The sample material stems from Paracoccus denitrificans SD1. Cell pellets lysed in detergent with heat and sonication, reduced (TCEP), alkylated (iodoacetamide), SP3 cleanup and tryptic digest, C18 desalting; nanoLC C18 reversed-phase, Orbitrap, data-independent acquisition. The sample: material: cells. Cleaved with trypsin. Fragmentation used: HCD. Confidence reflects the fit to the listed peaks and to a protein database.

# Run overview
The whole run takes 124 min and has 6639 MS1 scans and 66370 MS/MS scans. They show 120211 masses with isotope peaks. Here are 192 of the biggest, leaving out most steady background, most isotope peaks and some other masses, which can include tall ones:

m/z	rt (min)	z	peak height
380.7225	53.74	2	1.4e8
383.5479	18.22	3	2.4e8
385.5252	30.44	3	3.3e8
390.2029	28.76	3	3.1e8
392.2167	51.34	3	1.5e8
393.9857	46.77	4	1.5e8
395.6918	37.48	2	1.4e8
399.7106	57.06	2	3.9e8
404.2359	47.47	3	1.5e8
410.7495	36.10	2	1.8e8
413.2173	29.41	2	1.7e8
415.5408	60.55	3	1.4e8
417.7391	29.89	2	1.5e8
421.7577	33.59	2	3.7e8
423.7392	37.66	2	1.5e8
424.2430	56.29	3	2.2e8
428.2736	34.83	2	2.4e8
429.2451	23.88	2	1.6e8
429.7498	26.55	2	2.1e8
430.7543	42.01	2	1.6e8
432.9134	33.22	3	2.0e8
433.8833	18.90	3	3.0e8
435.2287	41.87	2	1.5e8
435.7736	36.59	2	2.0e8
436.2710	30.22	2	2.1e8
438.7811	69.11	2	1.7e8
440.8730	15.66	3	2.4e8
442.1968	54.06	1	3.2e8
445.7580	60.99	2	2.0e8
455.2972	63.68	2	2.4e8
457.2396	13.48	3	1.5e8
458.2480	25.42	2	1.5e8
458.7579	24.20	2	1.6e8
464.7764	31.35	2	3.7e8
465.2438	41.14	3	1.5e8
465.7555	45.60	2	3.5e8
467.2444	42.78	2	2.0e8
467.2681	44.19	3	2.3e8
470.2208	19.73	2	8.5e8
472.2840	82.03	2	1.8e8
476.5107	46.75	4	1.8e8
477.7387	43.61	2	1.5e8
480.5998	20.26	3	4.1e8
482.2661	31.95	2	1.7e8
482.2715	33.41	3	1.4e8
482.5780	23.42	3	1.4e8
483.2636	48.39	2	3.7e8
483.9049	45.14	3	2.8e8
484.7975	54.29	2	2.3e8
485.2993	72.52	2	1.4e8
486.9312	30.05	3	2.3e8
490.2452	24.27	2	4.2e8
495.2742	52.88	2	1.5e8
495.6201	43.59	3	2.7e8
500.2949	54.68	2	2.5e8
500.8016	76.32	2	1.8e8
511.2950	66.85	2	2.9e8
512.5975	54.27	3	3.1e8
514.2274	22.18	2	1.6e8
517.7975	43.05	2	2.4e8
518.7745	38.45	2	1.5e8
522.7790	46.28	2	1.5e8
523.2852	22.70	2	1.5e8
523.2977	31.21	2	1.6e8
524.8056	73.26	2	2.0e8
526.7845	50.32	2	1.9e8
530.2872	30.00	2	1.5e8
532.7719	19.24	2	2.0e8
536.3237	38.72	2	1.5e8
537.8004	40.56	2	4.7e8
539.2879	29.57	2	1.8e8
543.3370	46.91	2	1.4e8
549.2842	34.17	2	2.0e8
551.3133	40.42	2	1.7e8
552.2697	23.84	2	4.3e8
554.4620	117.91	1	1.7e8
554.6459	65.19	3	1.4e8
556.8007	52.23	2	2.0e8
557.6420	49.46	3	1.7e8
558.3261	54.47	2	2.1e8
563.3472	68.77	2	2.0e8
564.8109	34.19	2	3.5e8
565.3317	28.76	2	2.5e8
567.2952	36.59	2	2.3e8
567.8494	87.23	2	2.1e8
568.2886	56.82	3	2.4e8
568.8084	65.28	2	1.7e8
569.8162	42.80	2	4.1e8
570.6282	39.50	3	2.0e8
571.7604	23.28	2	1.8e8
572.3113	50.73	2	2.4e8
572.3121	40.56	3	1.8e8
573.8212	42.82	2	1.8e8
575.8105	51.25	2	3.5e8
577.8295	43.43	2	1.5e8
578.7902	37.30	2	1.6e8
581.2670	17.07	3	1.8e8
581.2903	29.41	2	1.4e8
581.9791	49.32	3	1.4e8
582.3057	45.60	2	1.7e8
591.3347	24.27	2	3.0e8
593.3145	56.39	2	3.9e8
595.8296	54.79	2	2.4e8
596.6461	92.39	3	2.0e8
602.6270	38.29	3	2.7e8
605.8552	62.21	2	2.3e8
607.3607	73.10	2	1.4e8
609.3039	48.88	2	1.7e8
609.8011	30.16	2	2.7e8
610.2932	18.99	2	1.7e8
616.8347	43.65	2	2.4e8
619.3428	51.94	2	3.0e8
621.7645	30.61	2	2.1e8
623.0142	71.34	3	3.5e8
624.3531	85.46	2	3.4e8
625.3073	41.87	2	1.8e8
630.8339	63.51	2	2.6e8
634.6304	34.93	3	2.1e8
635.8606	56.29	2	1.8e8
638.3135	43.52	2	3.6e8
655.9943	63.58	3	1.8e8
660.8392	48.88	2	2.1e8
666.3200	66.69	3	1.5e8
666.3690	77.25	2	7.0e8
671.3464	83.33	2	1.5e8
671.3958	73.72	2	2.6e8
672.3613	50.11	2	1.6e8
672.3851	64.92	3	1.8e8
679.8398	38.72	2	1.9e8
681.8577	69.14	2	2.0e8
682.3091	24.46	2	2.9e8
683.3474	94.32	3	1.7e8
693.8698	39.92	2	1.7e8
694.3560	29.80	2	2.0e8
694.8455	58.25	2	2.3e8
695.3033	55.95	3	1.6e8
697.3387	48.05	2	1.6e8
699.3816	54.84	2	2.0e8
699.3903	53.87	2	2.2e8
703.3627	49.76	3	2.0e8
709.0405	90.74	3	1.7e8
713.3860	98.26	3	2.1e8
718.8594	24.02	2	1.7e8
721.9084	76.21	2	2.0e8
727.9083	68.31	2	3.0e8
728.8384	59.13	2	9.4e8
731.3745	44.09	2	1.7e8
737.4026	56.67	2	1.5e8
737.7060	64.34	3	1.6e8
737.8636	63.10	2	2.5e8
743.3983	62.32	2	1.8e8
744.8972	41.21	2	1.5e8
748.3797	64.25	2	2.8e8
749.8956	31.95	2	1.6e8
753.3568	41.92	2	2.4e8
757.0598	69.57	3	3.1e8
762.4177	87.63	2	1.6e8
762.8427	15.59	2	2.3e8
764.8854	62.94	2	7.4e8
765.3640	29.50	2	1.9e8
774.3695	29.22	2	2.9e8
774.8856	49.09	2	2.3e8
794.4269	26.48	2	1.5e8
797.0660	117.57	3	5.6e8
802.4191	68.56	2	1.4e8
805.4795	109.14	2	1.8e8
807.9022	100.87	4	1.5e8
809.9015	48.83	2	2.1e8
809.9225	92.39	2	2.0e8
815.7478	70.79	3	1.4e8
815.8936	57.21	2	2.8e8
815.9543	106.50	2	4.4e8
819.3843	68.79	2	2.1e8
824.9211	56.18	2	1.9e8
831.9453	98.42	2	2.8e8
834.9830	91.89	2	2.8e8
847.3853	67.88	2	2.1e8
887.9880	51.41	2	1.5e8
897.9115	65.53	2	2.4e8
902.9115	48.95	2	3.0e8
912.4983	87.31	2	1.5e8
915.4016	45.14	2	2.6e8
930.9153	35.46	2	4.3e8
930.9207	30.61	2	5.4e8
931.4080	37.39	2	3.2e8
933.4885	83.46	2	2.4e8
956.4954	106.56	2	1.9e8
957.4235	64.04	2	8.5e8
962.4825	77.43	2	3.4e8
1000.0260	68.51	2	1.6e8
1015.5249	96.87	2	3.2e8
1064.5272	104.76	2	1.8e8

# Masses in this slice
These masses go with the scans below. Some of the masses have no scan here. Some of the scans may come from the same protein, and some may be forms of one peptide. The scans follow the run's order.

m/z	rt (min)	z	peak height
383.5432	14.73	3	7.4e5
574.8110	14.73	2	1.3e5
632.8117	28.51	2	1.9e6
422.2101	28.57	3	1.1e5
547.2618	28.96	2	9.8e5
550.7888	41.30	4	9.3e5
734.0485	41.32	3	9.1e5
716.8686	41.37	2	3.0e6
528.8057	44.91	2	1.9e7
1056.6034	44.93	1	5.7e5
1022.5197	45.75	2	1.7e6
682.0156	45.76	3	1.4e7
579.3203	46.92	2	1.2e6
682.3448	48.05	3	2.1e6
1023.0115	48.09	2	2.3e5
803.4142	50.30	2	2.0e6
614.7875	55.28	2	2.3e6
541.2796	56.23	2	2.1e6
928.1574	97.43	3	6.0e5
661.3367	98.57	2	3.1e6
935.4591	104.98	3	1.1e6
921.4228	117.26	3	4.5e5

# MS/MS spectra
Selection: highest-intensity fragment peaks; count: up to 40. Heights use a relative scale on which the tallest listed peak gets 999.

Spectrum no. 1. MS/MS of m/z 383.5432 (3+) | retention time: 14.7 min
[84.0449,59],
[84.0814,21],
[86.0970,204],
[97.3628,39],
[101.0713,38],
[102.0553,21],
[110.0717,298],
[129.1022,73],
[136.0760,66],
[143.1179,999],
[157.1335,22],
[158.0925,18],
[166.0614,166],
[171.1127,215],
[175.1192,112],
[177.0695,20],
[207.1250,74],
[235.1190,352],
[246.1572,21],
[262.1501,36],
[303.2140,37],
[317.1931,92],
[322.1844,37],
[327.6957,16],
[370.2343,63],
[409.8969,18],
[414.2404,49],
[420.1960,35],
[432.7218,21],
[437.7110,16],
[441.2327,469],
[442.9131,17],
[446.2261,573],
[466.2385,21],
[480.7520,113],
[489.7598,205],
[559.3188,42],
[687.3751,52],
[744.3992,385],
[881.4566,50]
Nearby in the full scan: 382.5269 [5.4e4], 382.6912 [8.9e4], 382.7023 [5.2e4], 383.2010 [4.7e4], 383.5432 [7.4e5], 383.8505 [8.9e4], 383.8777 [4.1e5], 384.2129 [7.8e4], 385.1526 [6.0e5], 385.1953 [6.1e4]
ID: AVPHGQIEAAR (99%)
Interpreted peaks:
[84.0449,59] [immonium E-H2O],
[84.0814,21] [?],
[86.0970,204] [immonium L/I],
[97.3628,39] [?],
[101.0713,38] [immonium Q],
[102.0553,21] [immonium E],
[110.0717,298] [immonium H],
[129.1022,73] [?],
[136.0760,66] [?],
[143.1179,999] [a2],
[157.1335,22] [?],
[158.0925,18] [y1-NH3],
[166.0614,166] [?],
[171.1127,215] [b2],
[175.1192,112] [y1],
[177.0695,20] [?],
[207.1250,74] [PH-CO internal],
[235.1190,352] [PH internal],
[246.1572,21] [y2],
[262.1501,36] [?],
[303.2140,37] [?],
[317.1931,92] [y3],
[322.1844,37] [?],
[327.6957,16] [?],
[370.2343,63] [?],
[409.8969,18] [?],
[414.2404,49] [?],
[420.1960,35] [PHGQ internal],
[432.7218,21] [y8-NH3²⁺],
[437.7110,16] [?],
[441.2327,469] [y8²⁺],
[442.9131,17] [?],
[446.2261,573] [?],
[466.2385,21] [?],
[480.7520,113] [y9-H2O²⁺],
[489.7598,205] [y9²⁺],
[559.3188,42] [y5],
[687.3751,52] [y6],
[744.3992,385] [y7],
[881.4566,50] [y8]

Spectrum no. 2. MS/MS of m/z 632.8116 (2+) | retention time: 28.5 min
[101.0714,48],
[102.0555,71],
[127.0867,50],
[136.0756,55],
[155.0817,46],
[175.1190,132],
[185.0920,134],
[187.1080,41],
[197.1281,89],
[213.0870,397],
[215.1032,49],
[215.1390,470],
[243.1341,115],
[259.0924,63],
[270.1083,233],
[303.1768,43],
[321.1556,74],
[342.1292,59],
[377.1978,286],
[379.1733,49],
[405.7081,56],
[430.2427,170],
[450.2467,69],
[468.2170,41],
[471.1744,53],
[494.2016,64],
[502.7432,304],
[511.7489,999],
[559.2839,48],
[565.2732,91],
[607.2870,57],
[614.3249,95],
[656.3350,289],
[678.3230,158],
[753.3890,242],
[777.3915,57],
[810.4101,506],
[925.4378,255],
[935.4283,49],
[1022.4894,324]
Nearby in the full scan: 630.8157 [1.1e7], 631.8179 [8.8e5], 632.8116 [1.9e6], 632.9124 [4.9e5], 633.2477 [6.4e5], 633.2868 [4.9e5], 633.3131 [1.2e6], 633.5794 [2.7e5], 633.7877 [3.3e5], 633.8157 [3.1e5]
ID: ELPDGPPEGPTR (99%)
Interpreted peaks:
[101.0714,48] [?],
[102.0555,71] [a1],
[127.0867,50] [GP-CO internal],
[136.0756,55] [?],
[155.0817,46] [GP internal],
[175.1190,132] [y1],
[185.0920,134] [PD-CO internal],
[187.1080,41] [?],
[197.1281,89] [?],
[213.0870,397] [PD internal],
[215.1032,49] [?],
[215.1390,470] [a2],
[243.1341,115] [b2],
[259.0924,63] [?],
[270.1083,233] [PDG internal],
[303.1768,43] [?],
[321.1556,74] [?],
[342.1292,59] [?],
[377.1978,286] [y7²⁺],
[379.1733,49] [?],
[405.7081,56] [y8²⁺],
[430.2427,170] [y4],
[450.2467,69] [?],
[468.2170,41] [?],
[471.1744,53] [?],
[494.2016,64] [?],
[502.7432,304] [y10-H2O²⁺],
[511.7489,999] [y10²⁺],
[559.2839,48] [y5],
[565.2732,91] [?],
[607.2870,57] [?],
[614.3249,95] [?],
[656.3350,289] [y6],
[678.3230,158] [?],
[753.3890,242] [y7],
[777.3915,57] [?],
[810.4101,506] [y8],
[925.4378,255] [y9],
[935.4283,49] [?],
[1022.4894,324] [y10]

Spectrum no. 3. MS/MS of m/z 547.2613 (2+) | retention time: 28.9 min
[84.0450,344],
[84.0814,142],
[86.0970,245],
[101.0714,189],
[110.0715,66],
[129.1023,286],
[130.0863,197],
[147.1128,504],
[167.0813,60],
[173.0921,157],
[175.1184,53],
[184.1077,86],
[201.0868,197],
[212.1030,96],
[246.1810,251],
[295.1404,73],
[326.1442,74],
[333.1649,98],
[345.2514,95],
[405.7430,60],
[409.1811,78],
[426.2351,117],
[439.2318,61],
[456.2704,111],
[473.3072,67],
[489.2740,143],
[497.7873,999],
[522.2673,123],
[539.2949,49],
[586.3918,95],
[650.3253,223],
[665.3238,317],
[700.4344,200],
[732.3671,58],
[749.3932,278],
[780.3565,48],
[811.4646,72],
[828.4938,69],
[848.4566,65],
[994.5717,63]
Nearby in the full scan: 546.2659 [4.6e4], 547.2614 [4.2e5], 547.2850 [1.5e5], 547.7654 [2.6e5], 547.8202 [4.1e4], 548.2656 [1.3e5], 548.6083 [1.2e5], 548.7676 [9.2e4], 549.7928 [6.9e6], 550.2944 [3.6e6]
ID: AELDPETYR (99%)
Interpreted peaks:
[84.0450,344] [immonium E-H2O],
[84.0814,142] [?],
[86.0970,245] [immonium L/I],
[101.0714,189] [?],
[110.0715,66] [?],
[129.1023,286] [?],
[130.0863,197] [?],
[147.1128,504] [?],
[167.0813,60] [?],
[173.0921,157] [a2],
[175.1184,53] [y1],
[184.1077,86] [?],
[201.0868,197] [b2],
[212.1030,96] [?],
[246.1810,251] [?],
[295.1404,73] [?],
[326.1442,74] [?],
[333.1649,98] [y5²⁺],
[345.2514,95] [?],
[405.7430,60] [?],
[409.1811,78] [?],
[426.2351,117] [?],
[439.2318,61] [y3],
[456.2704,111] [?],
[473.3072,67] [?],
[489.2740,143] [?],
[497.7873,999] [?],
[522.2673,123] [?],
[539.2949,49] [?],
[586.3918,95] [?],
[650.3253,223] [?],
[665.3238,317] [y5],
[700.4344,200] [?],
[732.3671,58] [?],
[749.3932,278] [?],
[780.3565,48] [y6],
[811.4646,72] [?],
[828.4938,69] [?],
[848.4566,65] [?],
[994.5717,63] [?]

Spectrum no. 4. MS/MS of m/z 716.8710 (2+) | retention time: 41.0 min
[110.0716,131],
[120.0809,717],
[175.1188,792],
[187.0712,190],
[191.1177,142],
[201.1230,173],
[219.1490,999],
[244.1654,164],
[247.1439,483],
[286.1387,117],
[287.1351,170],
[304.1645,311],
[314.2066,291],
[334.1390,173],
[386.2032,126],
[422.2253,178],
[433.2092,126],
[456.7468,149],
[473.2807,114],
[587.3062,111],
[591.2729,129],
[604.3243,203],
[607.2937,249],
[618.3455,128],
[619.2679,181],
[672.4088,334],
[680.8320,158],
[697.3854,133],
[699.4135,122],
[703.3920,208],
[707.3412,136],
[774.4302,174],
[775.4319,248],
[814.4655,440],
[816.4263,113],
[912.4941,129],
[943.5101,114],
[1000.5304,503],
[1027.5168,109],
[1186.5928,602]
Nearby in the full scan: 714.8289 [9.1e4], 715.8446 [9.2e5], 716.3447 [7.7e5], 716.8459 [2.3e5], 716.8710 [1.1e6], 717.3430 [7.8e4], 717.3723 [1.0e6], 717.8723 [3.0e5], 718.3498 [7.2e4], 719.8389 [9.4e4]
ID: VFGEGEVPPVSSTK (99%)
Interpreted peaks:
[110.0716,131] [?],
[120.0809,717] [immonium F],
[175.1188,792] [?],
[187.0712,190] [GE internal],
[191.1177,142] [?],
[201.1230,173] [?],
[219.1490,999] [a2],
[244.1654,164] [?],
[247.1439,483] [b2],
[286.1387,117] [GEV internal],
[287.1351,170] [?],
[304.1645,311] [b3],
[314.2066,291] [?],
[334.1390,173] [FGE internal],
[386.2032,126] [?],
[422.2253,178] [y4],
[433.2092,126] [b4],
[456.7468,149] [?],
[473.2807,114] [?],
[587.3062,111] [?],
[591.2729,129] [a6],
[604.3243,203] [?],
[607.2937,249] [?],
[618.3455,128] [y6],
[619.2679,181] [b6],
[672.4088,334] [?],
[680.8320,158] [?],
[697.3854,133] [y7-H2O],
[699.4135,122] [?],
[703.3920,208] [?],
[707.3412,136] [?],
[774.4302,174] [?],
[775.4319,248] [?],
[814.4655,440] [y8],
[816.4263,113] [?],
[912.4941,129] [?],
[943.5101,114] [y9],
[1000.5304,503] [y10],
[1027.5168,109] [?],
[1186.5928,602] [y12]
Looks chimeric with: AFGEDHAVMGGLAR (2+, m/z 715.84): y1 175.1188, y5 473.2807, y6 604.3243, y7 703.3920, y8 774.4302

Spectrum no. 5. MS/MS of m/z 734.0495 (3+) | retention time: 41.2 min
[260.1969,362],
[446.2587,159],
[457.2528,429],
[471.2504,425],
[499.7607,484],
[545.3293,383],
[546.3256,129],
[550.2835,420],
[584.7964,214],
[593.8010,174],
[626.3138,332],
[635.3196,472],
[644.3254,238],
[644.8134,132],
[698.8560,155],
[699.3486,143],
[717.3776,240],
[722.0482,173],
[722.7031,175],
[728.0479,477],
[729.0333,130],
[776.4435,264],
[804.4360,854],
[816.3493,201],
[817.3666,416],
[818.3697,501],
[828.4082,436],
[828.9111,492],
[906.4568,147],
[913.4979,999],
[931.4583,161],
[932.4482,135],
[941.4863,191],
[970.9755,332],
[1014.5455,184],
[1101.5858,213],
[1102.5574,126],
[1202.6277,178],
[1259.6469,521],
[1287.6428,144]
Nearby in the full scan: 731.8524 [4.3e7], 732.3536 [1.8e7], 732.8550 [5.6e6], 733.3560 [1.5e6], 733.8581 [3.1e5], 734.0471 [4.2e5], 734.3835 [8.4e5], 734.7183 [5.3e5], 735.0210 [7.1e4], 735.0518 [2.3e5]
ID: RISYVNAHGTSTPVGDVGEIK (99%)
Interpreted peaks:
[260.1969,362] [y2],
[446.2587,159] [y4],
[457.2528,429] [y9²⁺],
[471.2504,425] [b8²⁺],
[499.7607,484] [b9²⁺],
[545.3293,383] [y5],
[546.3256,129] [?],
[550.2835,420] [b10²⁺],
[584.7964,214] [b11-H2O²⁺],
[593.8010,174] [b11²⁺],
[626.3138,332] [?],
[635.3196,472] [b12-H2O²⁺],
[644.3254,238] [b12²⁺],
[644.8134,132] [?],
[698.8560,155] [y14²⁺],
[699.3486,143] [?],
[717.3776,240] [y7],
[722.0482,173] [?],
[722.7031,175] [?],
[728.0479,477] [precursor-H2O³⁺],
[729.0333,130] [?],
[776.4435,264] [a7],
[804.4360,854] [b7],
[816.3493,201] [?],
[817.3666,416] [?],
[818.3697,501] [?],
[828.4082,436] [b16²⁺],
[828.9111,492] [b16²⁺ isotope],
[906.4568,147] [b18²⁺],
[913.4979,999] [y9],
[931.4583,161] [?],
[932.4482,135] [?],
[941.4863,191] [b8],
[970.9755,332] [b19²⁺],
[1014.5455,184] [y10],
[1101.5858,213] [y11],
[1102.5574,126] [?],
[1202.6277,178] [y12],
[1259.6469,521] [y13],
[1287.6428,144] [b12]

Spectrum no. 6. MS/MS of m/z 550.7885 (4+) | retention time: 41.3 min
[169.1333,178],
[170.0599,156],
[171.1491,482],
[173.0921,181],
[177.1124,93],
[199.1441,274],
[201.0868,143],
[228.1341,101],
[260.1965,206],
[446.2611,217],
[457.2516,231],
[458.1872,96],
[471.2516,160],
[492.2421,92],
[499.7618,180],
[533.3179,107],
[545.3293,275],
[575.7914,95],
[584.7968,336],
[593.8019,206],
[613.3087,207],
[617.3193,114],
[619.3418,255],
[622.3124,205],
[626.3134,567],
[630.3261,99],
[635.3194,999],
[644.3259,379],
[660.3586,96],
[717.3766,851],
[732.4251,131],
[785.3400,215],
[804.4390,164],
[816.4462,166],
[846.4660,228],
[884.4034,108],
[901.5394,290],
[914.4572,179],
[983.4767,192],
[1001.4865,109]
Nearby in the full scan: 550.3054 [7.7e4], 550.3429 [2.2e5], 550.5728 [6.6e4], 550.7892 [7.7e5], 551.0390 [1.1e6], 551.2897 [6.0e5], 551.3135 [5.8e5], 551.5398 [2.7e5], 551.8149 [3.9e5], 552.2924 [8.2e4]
Same neutral mass as scan 5, in a different charge state and at about the same time. The peaks in common include scan 5's b9²⁺, b11²⁺, b12²⁺, y2, y4, y5, y7 and y9²⁺.
ID: RISYVNAHGTSTPVGDVGEIK (99%)
Interpreted peaks:
[169.1333,178] [?],
[170.0599,156] [?],
[171.1491,482] [?],
[173.0921,181] [?],
[177.1124,93] [?],
[199.1441,274] [?],
[201.0868,143] [?],
[228.1341,101] [?],
[260.1965,206] [y2],
[446.2611,217] [y4],
[457.2516,231] [y9²⁺],
[458.1872,96] [?],
[471.2516,160] [b8²⁺],
[492.2421,92] [?],
[499.7618,180] [b9²⁺],
[533.3179,107] [?],
[545.3293,275] [y5],
[575.7914,95] [?],
[584.7968,336] [b11-H2O²⁺],
[593.8019,206] [b11²⁺],
[613.3087,207] [?],
[617.3193,114] [?],
[619.3418,255] [?],
[622.3124,205] [?],
[626.3134,567] [?],
[630.3261,99] [y13²⁺],
[635.3194,999] [b12-H2O²⁺],
[644.3259,379] [b12²⁺],
[660.3586,96] [y6],
[717.3766,851] [y7],
[732.4251,131] [?],
[785.3400,215] [?],
[804.4390,164] [b7],
[816.4462,166] [y8],
[846.4660,228] [?],
[884.4034,108] [?],
[901.5394,290] [?],
[914.4572,179] [?],
[983.4767,192] [?],
[1001.4865,109] [?]

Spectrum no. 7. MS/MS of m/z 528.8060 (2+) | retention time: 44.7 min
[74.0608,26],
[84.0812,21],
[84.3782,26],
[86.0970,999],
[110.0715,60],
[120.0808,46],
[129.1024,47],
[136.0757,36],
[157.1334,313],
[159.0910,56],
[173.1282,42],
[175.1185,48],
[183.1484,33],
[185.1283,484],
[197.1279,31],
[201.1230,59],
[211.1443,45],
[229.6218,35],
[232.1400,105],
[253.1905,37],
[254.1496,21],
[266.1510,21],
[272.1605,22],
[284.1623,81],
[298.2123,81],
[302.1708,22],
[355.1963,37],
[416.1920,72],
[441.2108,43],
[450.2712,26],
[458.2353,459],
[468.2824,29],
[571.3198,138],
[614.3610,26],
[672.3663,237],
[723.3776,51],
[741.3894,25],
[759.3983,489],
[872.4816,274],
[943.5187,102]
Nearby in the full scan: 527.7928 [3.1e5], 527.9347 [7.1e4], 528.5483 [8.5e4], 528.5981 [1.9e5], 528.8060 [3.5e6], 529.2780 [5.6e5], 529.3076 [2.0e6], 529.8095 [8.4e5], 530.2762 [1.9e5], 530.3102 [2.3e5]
ID: LALSTLPEGR (99%)
Interpreted peaks:
[74.0608,26] [immonium T],
[84.0812,21] [?],
[84.3782,26] [?],
[86.0970,999] [immonium L/I],
[110.0715,60] [?],
[120.0808,46] [?],
[129.1024,47] [?],
[136.0757,36] [?],
[157.1334,313] [a2],
[159.0910,56] [?],
[173.1282,42] [LS-CO internal],
[175.1185,48] [y1],
[183.1484,33] [LP-CO internal],
[185.1283,484] [b2],
[197.1279,31] [?],
[201.1230,59] [LS internal],
[211.1443,45] [LP internal],
[229.6218,35] [?],
[232.1400,105] [y2],
[253.1905,37] [?],
[254.1496,21] [ALS-H2O internal],
[266.1510,21] [?],
[272.1605,22] [ALS internal],
[284.1623,81] [LST-H2O internal],
[298.2123,81] [b3],
[302.1708,22] [LST internal],
[355.1963,37] [?],
[416.1920,72] [?],
[441.2108,43] [y4-NH3],
[450.2712,26] [?],
[458.2353,459] [y4],
[468.2824,29] [b5-H2O],
[571.3198,138] [y5],
[614.3610,26] [?],
[672.3663,237] [y6],
[723.3776,51] [?],
[741.3894,25] [y7-H2O],
[759.3983,489] [y7],
[872.4816,274] [y8],
[943.5187,102] [y9]

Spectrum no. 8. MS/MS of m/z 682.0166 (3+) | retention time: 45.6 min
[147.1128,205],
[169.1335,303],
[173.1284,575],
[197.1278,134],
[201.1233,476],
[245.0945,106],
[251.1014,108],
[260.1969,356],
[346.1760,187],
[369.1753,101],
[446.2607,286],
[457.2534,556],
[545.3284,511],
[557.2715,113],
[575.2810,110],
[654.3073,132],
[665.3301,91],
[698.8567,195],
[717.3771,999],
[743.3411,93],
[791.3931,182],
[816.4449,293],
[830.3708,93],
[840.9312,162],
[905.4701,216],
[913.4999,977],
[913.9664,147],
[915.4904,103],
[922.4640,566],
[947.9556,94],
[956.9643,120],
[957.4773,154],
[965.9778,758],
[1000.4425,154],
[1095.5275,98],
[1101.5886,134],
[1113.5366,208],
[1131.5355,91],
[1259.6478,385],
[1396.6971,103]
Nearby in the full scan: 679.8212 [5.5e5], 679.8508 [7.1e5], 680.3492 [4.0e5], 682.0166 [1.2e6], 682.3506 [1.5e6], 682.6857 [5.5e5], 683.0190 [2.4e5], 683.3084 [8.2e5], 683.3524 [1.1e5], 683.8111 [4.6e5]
Against scan 6, this peptide measures about 156.10 Da lighter. The peaks in common include that scan's y2, y4, y5, y7, y8 and y9²⁺.
ID: ISYVNAHGTSTPVGDVGEIK (99%)
Interpreted peaks:
[147.1128,205] [y1],
[169.1335,303] [PV-CO internal],
[173.1284,575] [a2],
[197.1278,134] [PV internal],
[201.1233,476] [b2],
[245.0945,106] [?],
[251.1014,108] [SY internal],
[260.1969,356] [y2],
[346.1760,187] [b3-H2O],
[369.1753,101] [PVGD internal],
[446.2607,286] [y4],
[457.2534,556] [y9²⁺],
[545.3284,511] [y5],
[557.2715,113] [b11-H2O²⁺],
[575.2810,110] [?],
[654.3073,132] [?],
[665.3301,91] [?],
[698.8567,195] [y14²⁺],
[717.3771,999] [y7],
[743.3411,93] [?],
[791.3931,182] [y16²⁺],
[816.4449,293] [y8],
[830.3708,93] [?],
[840.9312,162] [y17²⁺],
[905.4701,216] [?],
[913.4999,977] [y9],
[913.9664,147] [?],
[915.4904,103] [?],
[922.4640,566] [y18²⁺],
[947.9556,94] [?],
[956.9643,120] [y19-H2O²⁺],
[957.4773,154] [?],
[965.9778,758] [y19²⁺],
[1000.4425,154] [?],
[1095.5275,98] [?],
[1101.5886,134] [?],
[1113.5366,208] [b11-H2O],
[1131.5355,91] [b11],
[1259.6478,385] [y13],
[1396.6971,103] [y14]

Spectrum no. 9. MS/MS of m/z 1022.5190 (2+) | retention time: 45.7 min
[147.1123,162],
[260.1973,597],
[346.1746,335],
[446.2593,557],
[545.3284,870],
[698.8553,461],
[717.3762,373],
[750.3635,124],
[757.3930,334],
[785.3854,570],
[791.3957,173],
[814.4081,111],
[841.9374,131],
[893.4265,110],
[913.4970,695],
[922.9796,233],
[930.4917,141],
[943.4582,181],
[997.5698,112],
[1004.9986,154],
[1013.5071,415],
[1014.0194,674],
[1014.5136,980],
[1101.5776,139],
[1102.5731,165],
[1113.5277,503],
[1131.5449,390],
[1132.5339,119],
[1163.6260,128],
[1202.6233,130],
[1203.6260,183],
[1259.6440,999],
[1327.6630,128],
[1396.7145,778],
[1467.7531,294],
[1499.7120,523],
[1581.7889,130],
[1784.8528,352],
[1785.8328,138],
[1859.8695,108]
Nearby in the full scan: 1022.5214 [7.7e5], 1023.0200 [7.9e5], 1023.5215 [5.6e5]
Same neutral mass as scan 8, at another charge and at about the same time. The peaks in common include that scan's y4, y5, y7, y9, y13, y14, y14²⁺ and y16²⁺.
ID: ISYVNAHGTSTPVGDVGEIK (99%)
Interpreted peaks:
[147.1123,162] [y1],
[260.1973,597] [y2],
[346.1746,335] [b3-H2O],
[446.2593,557] [y4],
[545.3284,870] [y5],
[698.8553,461] [y14²⁺],
[717.3762,373] [y7],
[750.3635,124] [b15²⁺],
[757.3930,334] [a7],
[785.3854,570] [b7],
[791.3957,173] [y16²⁺],
[814.4081,111] [?],
[841.9374,131] [?],
[893.4265,110] [?],
[913.4970,695] [y9],
[922.9796,233] [?],
[930.4917,141] [?],
[943.4582,181] [b9],
[997.5698,112] [?],
[1004.9986,154] [?],
[1013.5071,415] [precursor-H2O²⁺],
[1014.0194,674] [?],
[1014.5136,980] [?],
[1101.5776,139] [y11],
[1102.5731,165] [y11 isotope],
[1113.5277,503] [b11-H2O],
[1131.5449,390] [b11],
[1132.5339,119] [?],
[1163.6260,128] [?],
[1202.6233,130] [y12],
[1203.6260,183] [y12 isotope],
[1259.6440,999] [y13],
[1327.6630,128] [b13],
[1396.7145,778] [y14],
[1467.7531,294] [y15],
[1499.7120,523] [b15],
[1581.7889,130] [y16],
[1784.8528,352] [b18],
[1785.8328,138] [?],
[1859.8695,108] [?]

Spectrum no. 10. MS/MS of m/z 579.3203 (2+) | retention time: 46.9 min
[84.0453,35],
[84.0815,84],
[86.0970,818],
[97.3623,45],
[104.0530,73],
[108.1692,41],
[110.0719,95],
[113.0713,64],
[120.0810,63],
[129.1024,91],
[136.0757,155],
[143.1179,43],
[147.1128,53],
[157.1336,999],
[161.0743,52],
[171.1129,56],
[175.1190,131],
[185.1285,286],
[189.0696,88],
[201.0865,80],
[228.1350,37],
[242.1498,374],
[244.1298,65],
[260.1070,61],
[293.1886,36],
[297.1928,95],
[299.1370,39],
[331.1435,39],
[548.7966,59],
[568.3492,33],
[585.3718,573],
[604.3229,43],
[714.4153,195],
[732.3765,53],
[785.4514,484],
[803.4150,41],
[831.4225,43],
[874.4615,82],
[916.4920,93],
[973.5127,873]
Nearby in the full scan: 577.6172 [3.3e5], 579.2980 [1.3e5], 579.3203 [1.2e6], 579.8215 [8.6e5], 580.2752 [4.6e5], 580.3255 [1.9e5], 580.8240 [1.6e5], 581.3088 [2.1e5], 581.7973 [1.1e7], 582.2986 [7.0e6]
ID: AIGMAEPTIVR (99%)
Interpreted peaks:
[84.0453,35] [immonium E-H2O],
[84.0815,84] [?],
[86.0970,818] [immonium L/I],
[97.3623,45] [?],
[104.0530,73] [immonium M],
[108.1692,41] [?],
[110.0719,95] [?],
[113.0713,64] [?],
[120.0810,63] [?],
[129.1024,91] [?],
[136.0757,155] [?],
[143.1179,43] [IG-CO internal],
[147.1128,53] [?],
[157.1336,999] [a2],
[161.0743,52] [GM-CO internal],
[171.1129,56] [IG internal],
[175.1190,131] [y1],
[185.1285,286] [b2],
[189.0696,88] [GM internal],
[201.0865,80] [AE internal],
[228.1350,37] [?],
[242.1498,374] [b3],
[244.1298,65] [?],
[260.1070,61] [GMA internal],
[293.1886,36] [y5²⁺],
[297.1928,95] [?],
[299.1370,39] [?],
[331.1435,39] [?],
[548.7966,59] [?],
[568.3492,33] [y5-NH3],
[585.3718,573] [y5],
[604.3229,43] [?],
[714.4153,195] [y6],
[732.3765,53] [?],
[785.4514,484] [y7],
[803.4150,41] [?],
[831.4225,43] [?],
[874.4615,82] [?],
[916.4920,93] [y8],
[973.5127,873] [y9]

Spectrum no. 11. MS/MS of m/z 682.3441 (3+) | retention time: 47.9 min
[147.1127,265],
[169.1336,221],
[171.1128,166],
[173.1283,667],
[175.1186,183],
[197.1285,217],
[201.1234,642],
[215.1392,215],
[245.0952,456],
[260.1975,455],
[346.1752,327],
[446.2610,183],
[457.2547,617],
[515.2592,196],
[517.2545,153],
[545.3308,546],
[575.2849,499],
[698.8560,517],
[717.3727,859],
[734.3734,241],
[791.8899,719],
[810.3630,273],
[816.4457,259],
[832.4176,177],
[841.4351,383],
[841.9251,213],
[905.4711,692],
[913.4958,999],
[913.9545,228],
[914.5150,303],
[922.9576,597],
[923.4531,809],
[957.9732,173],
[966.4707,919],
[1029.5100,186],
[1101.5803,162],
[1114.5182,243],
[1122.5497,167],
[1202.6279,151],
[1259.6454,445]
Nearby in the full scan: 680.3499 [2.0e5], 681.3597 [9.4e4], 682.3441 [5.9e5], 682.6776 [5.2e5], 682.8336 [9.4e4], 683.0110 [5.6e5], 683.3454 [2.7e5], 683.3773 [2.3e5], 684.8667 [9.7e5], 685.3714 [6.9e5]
Relative to scan 8, this peptide measures about 0.98 Da heavier. Recurring here: scan 8's y4, y5, y7, y8, y9, y9²⁺, y13 and y14²⁺. Shifted by that mass, divided by the ion's charge: scan 8's y16²⁺ to 791.8899, y18²⁺ to 922.9576, y19²⁺ to 966.4707.
ID: ISYVN(deam)AHGTSTPVGDVGEIK (99%)
Interpreted peaks:
[147.1127,265] [y1],
[169.1336,221] [PV-CO internal],
[171.1128,166] [?],
[173.1283,667] [a2],
[175.1186,183] [?],
[197.1285,217] [PV internal],
[201.1234,642] [b2],
[215.1392,215] [?],
[245.0952,456] [?],
[260.1975,455] [y2],
[346.1752,327] [b3-H2O],
[446.2610,183] [y4],
[457.2547,617] [y9²⁺],
[515.2592,196] [?],
[517.2545,153] [?],
[545.3308,546] [y5],
[575.2849,499] [?],
[698.8560,517] [y14²⁺],
[717.3727,859] [y7],
[734.3734,241] [y15²⁺],
[791.8899,719] [y16²⁺],
[810.3630,273] [?],
[816.4457,259] [y8],
[832.4176,177] [y17-H2O²⁺],
[841.4351,383] [?],
[841.9251,213] [?],
[905.4711,692] [?],
[913.4958,999] [y9],
[913.9545,228] [y18-H2O²⁺],
[914.5150,303] [?],
[922.9576,597] [y18²⁺],
[923.4531,809] [y18²⁺ isotope],
[957.9732,173] [?],
[966.4707,919] [y19²⁺],
[1029.5100,186] [?],
[1101.5803,162] [y11],
[1114.5182,243] [b11-H2O],
[1122.5497,167] [?],
[1202.6279,151] [y12],
[1259.6454,445] [y13]

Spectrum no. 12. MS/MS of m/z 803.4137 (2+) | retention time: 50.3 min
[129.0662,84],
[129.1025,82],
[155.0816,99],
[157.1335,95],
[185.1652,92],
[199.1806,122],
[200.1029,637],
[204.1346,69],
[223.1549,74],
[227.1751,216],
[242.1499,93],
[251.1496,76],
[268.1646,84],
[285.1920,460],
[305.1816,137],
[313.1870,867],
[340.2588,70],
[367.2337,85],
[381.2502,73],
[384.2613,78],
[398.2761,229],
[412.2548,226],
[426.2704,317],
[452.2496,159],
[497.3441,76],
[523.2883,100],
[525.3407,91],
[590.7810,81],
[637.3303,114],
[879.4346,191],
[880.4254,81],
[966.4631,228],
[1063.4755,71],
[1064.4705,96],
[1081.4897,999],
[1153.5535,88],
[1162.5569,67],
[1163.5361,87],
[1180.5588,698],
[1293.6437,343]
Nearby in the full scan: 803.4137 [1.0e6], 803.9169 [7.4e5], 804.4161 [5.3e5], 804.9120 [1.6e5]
ID: no reliable match

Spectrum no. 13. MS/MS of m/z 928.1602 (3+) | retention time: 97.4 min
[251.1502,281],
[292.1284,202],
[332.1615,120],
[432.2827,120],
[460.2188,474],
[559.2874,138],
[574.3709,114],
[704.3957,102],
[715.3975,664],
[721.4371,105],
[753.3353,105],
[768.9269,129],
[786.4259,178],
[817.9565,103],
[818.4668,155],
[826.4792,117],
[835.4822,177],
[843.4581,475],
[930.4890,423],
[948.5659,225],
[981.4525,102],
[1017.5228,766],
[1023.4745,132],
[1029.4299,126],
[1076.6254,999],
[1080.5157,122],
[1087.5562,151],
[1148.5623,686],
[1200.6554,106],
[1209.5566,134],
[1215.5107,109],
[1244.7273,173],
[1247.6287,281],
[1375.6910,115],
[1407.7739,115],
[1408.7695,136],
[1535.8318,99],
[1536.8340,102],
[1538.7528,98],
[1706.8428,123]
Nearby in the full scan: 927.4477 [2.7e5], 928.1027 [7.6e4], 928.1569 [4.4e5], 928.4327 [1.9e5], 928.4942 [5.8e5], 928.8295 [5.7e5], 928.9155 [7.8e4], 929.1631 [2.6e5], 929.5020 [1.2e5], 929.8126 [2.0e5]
ID: LHPLLFNLQPAYQVMSSGAPADTLAK (99%)
Interpreted peaks:
[251.1502,281] [b2],
[292.1284,202] [YQ internal],
[332.1615,120] [PAY internal],
[432.2827,120] [y4],
[460.2188,474] [QPAY internal],
[559.2874,138] [PAYQV internal],
[574.3709,114] [b5],
[704.3957,102] [b12²⁺],
[715.3975,664] [y7],
[721.4371,105] [b6],
[753.3353,105] [?],
[768.9269,129] [?],
[786.4259,178] [?],
[817.9565,103] [b14²⁺],
[818.4668,155] [?],
[826.4792,117] [?],
[835.4822,177] [b7],
[843.4581,475] [y9],
[930.4890,423] [y10],
[948.5659,225] [b8],
[981.4525,102] [?],
[1017.5228,766] [y11],
[1023.4745,132] [?],
[1029.4299,126] [?],
[1076.6254,999] [b9],
[1080.5157,122] [?],
[1087.5562,151] [?],
[1148.5623,686] [y12],
[1200.6554,106] [?],
[1209.5566,134] [?],
[1215.5107,109] [?],
[1244.7273,173] [?],
[1247.6287,281] [y13],
[1375.6910,115] [y14],
[1407.7739,115] [b12],
[1408.7695,136] [b12 isotope],
[1535.8318,99] [b13],
[1536.8340,102] [b13 isotope],
[1538.7528,98] [y15],
[1706.8428,123] [y17]

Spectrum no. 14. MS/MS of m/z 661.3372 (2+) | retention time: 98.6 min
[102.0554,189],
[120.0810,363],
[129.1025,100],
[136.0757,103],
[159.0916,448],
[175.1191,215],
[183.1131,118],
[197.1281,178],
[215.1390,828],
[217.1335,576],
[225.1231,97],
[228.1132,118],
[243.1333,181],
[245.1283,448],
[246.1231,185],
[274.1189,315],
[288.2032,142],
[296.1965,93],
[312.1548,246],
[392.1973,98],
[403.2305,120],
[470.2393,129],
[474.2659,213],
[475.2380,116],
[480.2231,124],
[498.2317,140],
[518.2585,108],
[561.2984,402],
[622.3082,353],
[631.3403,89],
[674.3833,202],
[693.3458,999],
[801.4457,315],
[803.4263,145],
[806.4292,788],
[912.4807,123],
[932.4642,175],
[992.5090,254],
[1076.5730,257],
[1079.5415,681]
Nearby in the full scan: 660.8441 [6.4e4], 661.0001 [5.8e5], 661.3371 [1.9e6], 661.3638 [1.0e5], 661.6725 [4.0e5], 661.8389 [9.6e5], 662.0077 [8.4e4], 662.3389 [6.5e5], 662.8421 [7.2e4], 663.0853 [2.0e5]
ID: EISWLAFNWR (99%)
Interpreted peaks:
[102.0554,189] [a1],
[120.0810,363] [immonium F],
[129.1025,100] [?],
[136.0757,103] [?],
[159.0916,448] [immonium W],
[175.1191,215] [y1],
[183.1131,118] [?],
[197.1281,178] [?],
[215.1390,828] [a2],
[217.1335,576] [?],
[225.1231,97] [b2-H2O],
[228.1132,118] [?],
[243.1333,181] [b2],
[245.1283,448] [?],
[246.1231,185] [SW-CO internal],
[274.1189,315] [SW internal],
[288.2032,142] [?],
[296.1965,93] [?],
[312.1548,246] [b3-H2O],
[392.1973,98] [?],
[403.2305,120] [?],
[470.2393,129] [?],
[474.2659,213] [?],
[475.2380,116] [y3],
[480.2231,124] [?],
[498.2317,140] [b4-H2O],
[518.2585,108] [?],
[561.2984,402] [?],
[622.3082,353] [y4],
[631.3403,89] [?],
[674.3833,202] [?],
[693.3458,999] [y5],
[801.4457,315] [?],
[803.4263,145] [?],
[806.4292,788] [y6],
[912.4807,123] [?],
[932.4642,175] [?],
[992.5090,254] [y7],
[1076.5730,257] [?],
[1079.5415,681] [y8]

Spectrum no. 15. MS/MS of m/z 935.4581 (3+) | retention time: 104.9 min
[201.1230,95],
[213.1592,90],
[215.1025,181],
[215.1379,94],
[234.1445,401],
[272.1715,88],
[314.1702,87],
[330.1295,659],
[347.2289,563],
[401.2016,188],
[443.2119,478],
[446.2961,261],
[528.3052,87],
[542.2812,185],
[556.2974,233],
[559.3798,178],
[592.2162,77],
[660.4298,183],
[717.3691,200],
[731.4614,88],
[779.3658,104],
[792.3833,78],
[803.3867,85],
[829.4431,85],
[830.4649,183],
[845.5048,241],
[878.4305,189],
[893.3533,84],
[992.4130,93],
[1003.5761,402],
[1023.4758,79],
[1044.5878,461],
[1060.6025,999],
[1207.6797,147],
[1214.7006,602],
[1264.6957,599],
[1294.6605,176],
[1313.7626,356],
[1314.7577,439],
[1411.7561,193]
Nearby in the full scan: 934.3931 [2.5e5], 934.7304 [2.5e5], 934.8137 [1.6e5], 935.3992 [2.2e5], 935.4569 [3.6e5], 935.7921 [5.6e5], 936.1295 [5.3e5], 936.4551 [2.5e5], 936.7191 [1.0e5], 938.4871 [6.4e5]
ID: VDDVDFDSVLSNSFGFGGTNATLVLSK (99%)
Interpreted peaks:
[201.1230,95] [LS internal],
[213.1592,90] [VL internal],
[215.1025,181] [b2],
[215.1379,94] [y4-NH3²⁺],
[234.1445,401] [y2],
[272.1715,88] [?],
[314.1702,87] [?],
[330.1295,659] [b3],
[347.2289,563] [y3],
[401.2016,188] [?],
[443.2119,478] [?],
[446.2961,261] [y4],
[528.3052,87] [?],
[542.2812,185] [?],
[556.2974,233] [?],
[559.3798,178] [y5],
[592.2162,77] [?],
[660.4298,183] [y6],
[717.3691,200] [?],
[731.4614,88] [y7],
[779.3658,104] [?],
[792.3833,78] [?],
[803.3867,85] [?],
[829.4431,85] [?],
[830.4649,183] [?],
[845.5048,241] [y8],
[878.4305,189] [?],
[893.3533,84] [b8],
[992.4130,93] [b9],
[1003.5761,402] [y10],
[1023.4758,79] [?],
[1044.5878,461] [?],
[1060.6025,999] [y11],
[1207.6797,147] [y12],
[1214.7006,602] [?],
[1264.6957,599] [y13],
[1294.6605,176] [?],
[1313.7626,356] [?],
[1314.7577,439] [?],
[1411.7561,193] [y14]
Looks chimeric with: LAEEIVGLTLLEAQELK (2+, m/z 935.03): b3 314.1702, b4 443.2119, b5 556.2974, y7 830.4649, y9 1044.5878, y11 1214.7006, y12 1313.7626

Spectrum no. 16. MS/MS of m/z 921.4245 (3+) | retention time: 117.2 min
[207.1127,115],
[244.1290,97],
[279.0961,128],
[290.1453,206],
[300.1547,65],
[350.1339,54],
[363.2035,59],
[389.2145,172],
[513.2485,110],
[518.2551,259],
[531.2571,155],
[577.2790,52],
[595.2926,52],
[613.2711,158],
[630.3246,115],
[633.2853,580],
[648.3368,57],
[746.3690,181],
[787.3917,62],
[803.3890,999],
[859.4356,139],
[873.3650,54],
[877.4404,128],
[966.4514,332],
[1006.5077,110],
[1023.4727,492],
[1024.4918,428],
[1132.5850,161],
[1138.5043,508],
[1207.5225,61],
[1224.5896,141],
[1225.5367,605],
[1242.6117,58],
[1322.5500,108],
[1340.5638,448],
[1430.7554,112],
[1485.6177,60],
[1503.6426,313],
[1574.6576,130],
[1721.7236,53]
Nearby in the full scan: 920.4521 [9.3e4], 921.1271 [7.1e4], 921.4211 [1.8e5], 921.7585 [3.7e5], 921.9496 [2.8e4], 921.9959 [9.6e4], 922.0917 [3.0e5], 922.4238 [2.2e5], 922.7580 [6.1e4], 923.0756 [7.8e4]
ID: no reliable match

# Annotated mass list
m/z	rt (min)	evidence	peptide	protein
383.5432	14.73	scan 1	AVPHGQIEAAR	Amino acid ABC transporter membrane protein 2, PAAT family (A1AZY6)
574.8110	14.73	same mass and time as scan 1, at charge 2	AVPHGQIEAAR	Amino acid ABC transporter membrane protein 2, PAAT family (A1AZY6)
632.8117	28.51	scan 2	ELPDGPPEGPTR	ppk
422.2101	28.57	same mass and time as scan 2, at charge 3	ELPDGPPEGPTR	ppk
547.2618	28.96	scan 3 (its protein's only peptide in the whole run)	AELDPETYR	peptide-methionine (R)-S-oxide reductase (A1B394) (rests on one peptide)
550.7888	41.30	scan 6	RISYVNAHGTSTPVGDVGEIK	3-oxoacyl-[acyl-carrier-protein] synthase 1 (A1B2K3)
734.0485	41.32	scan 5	RISYVNAHGTSTPVGDVGEIK	3-oxoacyl-[acyl-carrier-protein] synthase 1 (A1B2K3)
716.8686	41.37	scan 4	VFGEGEVPPVSSTK	3-oxoacyl-[acyl-carrier-protein] synthase 1 (A1B2K3)
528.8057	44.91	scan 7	LALSTLPEGR	3-oxoacyl-[acyl-carrier-protein] synthase 1 (A1B2K3)
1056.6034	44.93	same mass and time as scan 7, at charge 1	LALSTLPEGR	3-oxoacyl-[acyl-carrier-protein] synthase 1 (A1B2K3)
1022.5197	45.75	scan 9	ISYVNAHGTSTPVGDVGEIK	3-oxoacyl-[acyl-carrier-protein] synthase 1 (A1B2K3)
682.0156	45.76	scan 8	ISYVNAHGTSTPVGDVGEIK	3-oxoacyl-[acyl-carrier-protein] synthase 1 (A1B2K3)
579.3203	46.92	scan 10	AIGMAEPTIVR	Amino acid ABC transporter membrane protein 2, PAAT family (A1AZY6)
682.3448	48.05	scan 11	ISYVN(deam)AHGTSTPVGDVGEIK	3-oxoacyl-[acyl-carrier-protein] synthase 1 (A1B2K3)
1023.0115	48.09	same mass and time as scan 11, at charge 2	ISYVN(deam)AHGTSTPVGDVGEIK	3-oxoacyl-[acyl-carrier-protein] synthase 1 (A1B2K3)
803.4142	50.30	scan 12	unassigned	-
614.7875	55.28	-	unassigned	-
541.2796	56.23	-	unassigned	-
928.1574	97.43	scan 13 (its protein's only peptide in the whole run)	LHPLLFNLQPAYQVMSSGAPADTLAK	TRAP dicarboxylate transporter-DctP subunit (A1B6Z6) (rests on one peptide)
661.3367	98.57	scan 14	EISWLAFNWR	ppk
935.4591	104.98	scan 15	VDDVDFDSVLSNSFGFGGTNATLVLSK	3-oxoacyl-[acyl-carrier-protein] synthase 1 (A1B2K3)
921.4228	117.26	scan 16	unassigned	-

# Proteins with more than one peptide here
- Scans 1 and 10: 2 peptides of Amino acid ABC transporter membrane protein 2, PAAT family (Pden_0718, A1AZY6). These scans cover residues 111-132 of its 220 residues.
- Scans 2 and 14: 2 peptides of Polyphosphate kinase (ppk, A1B1L3). These scans cover residues 16-27 and 32-41 of its 721 residues.
- Scans 4, 5, 6, 7, 8, 9, 11 and 15: 5 peptides of 3-oxoacyl-[acyl-carrier-protein] synthase 1 (Pden_1650, A1B2K3). These scans cover residues 282-312, 317-330 and 380-406 of its 409 residues.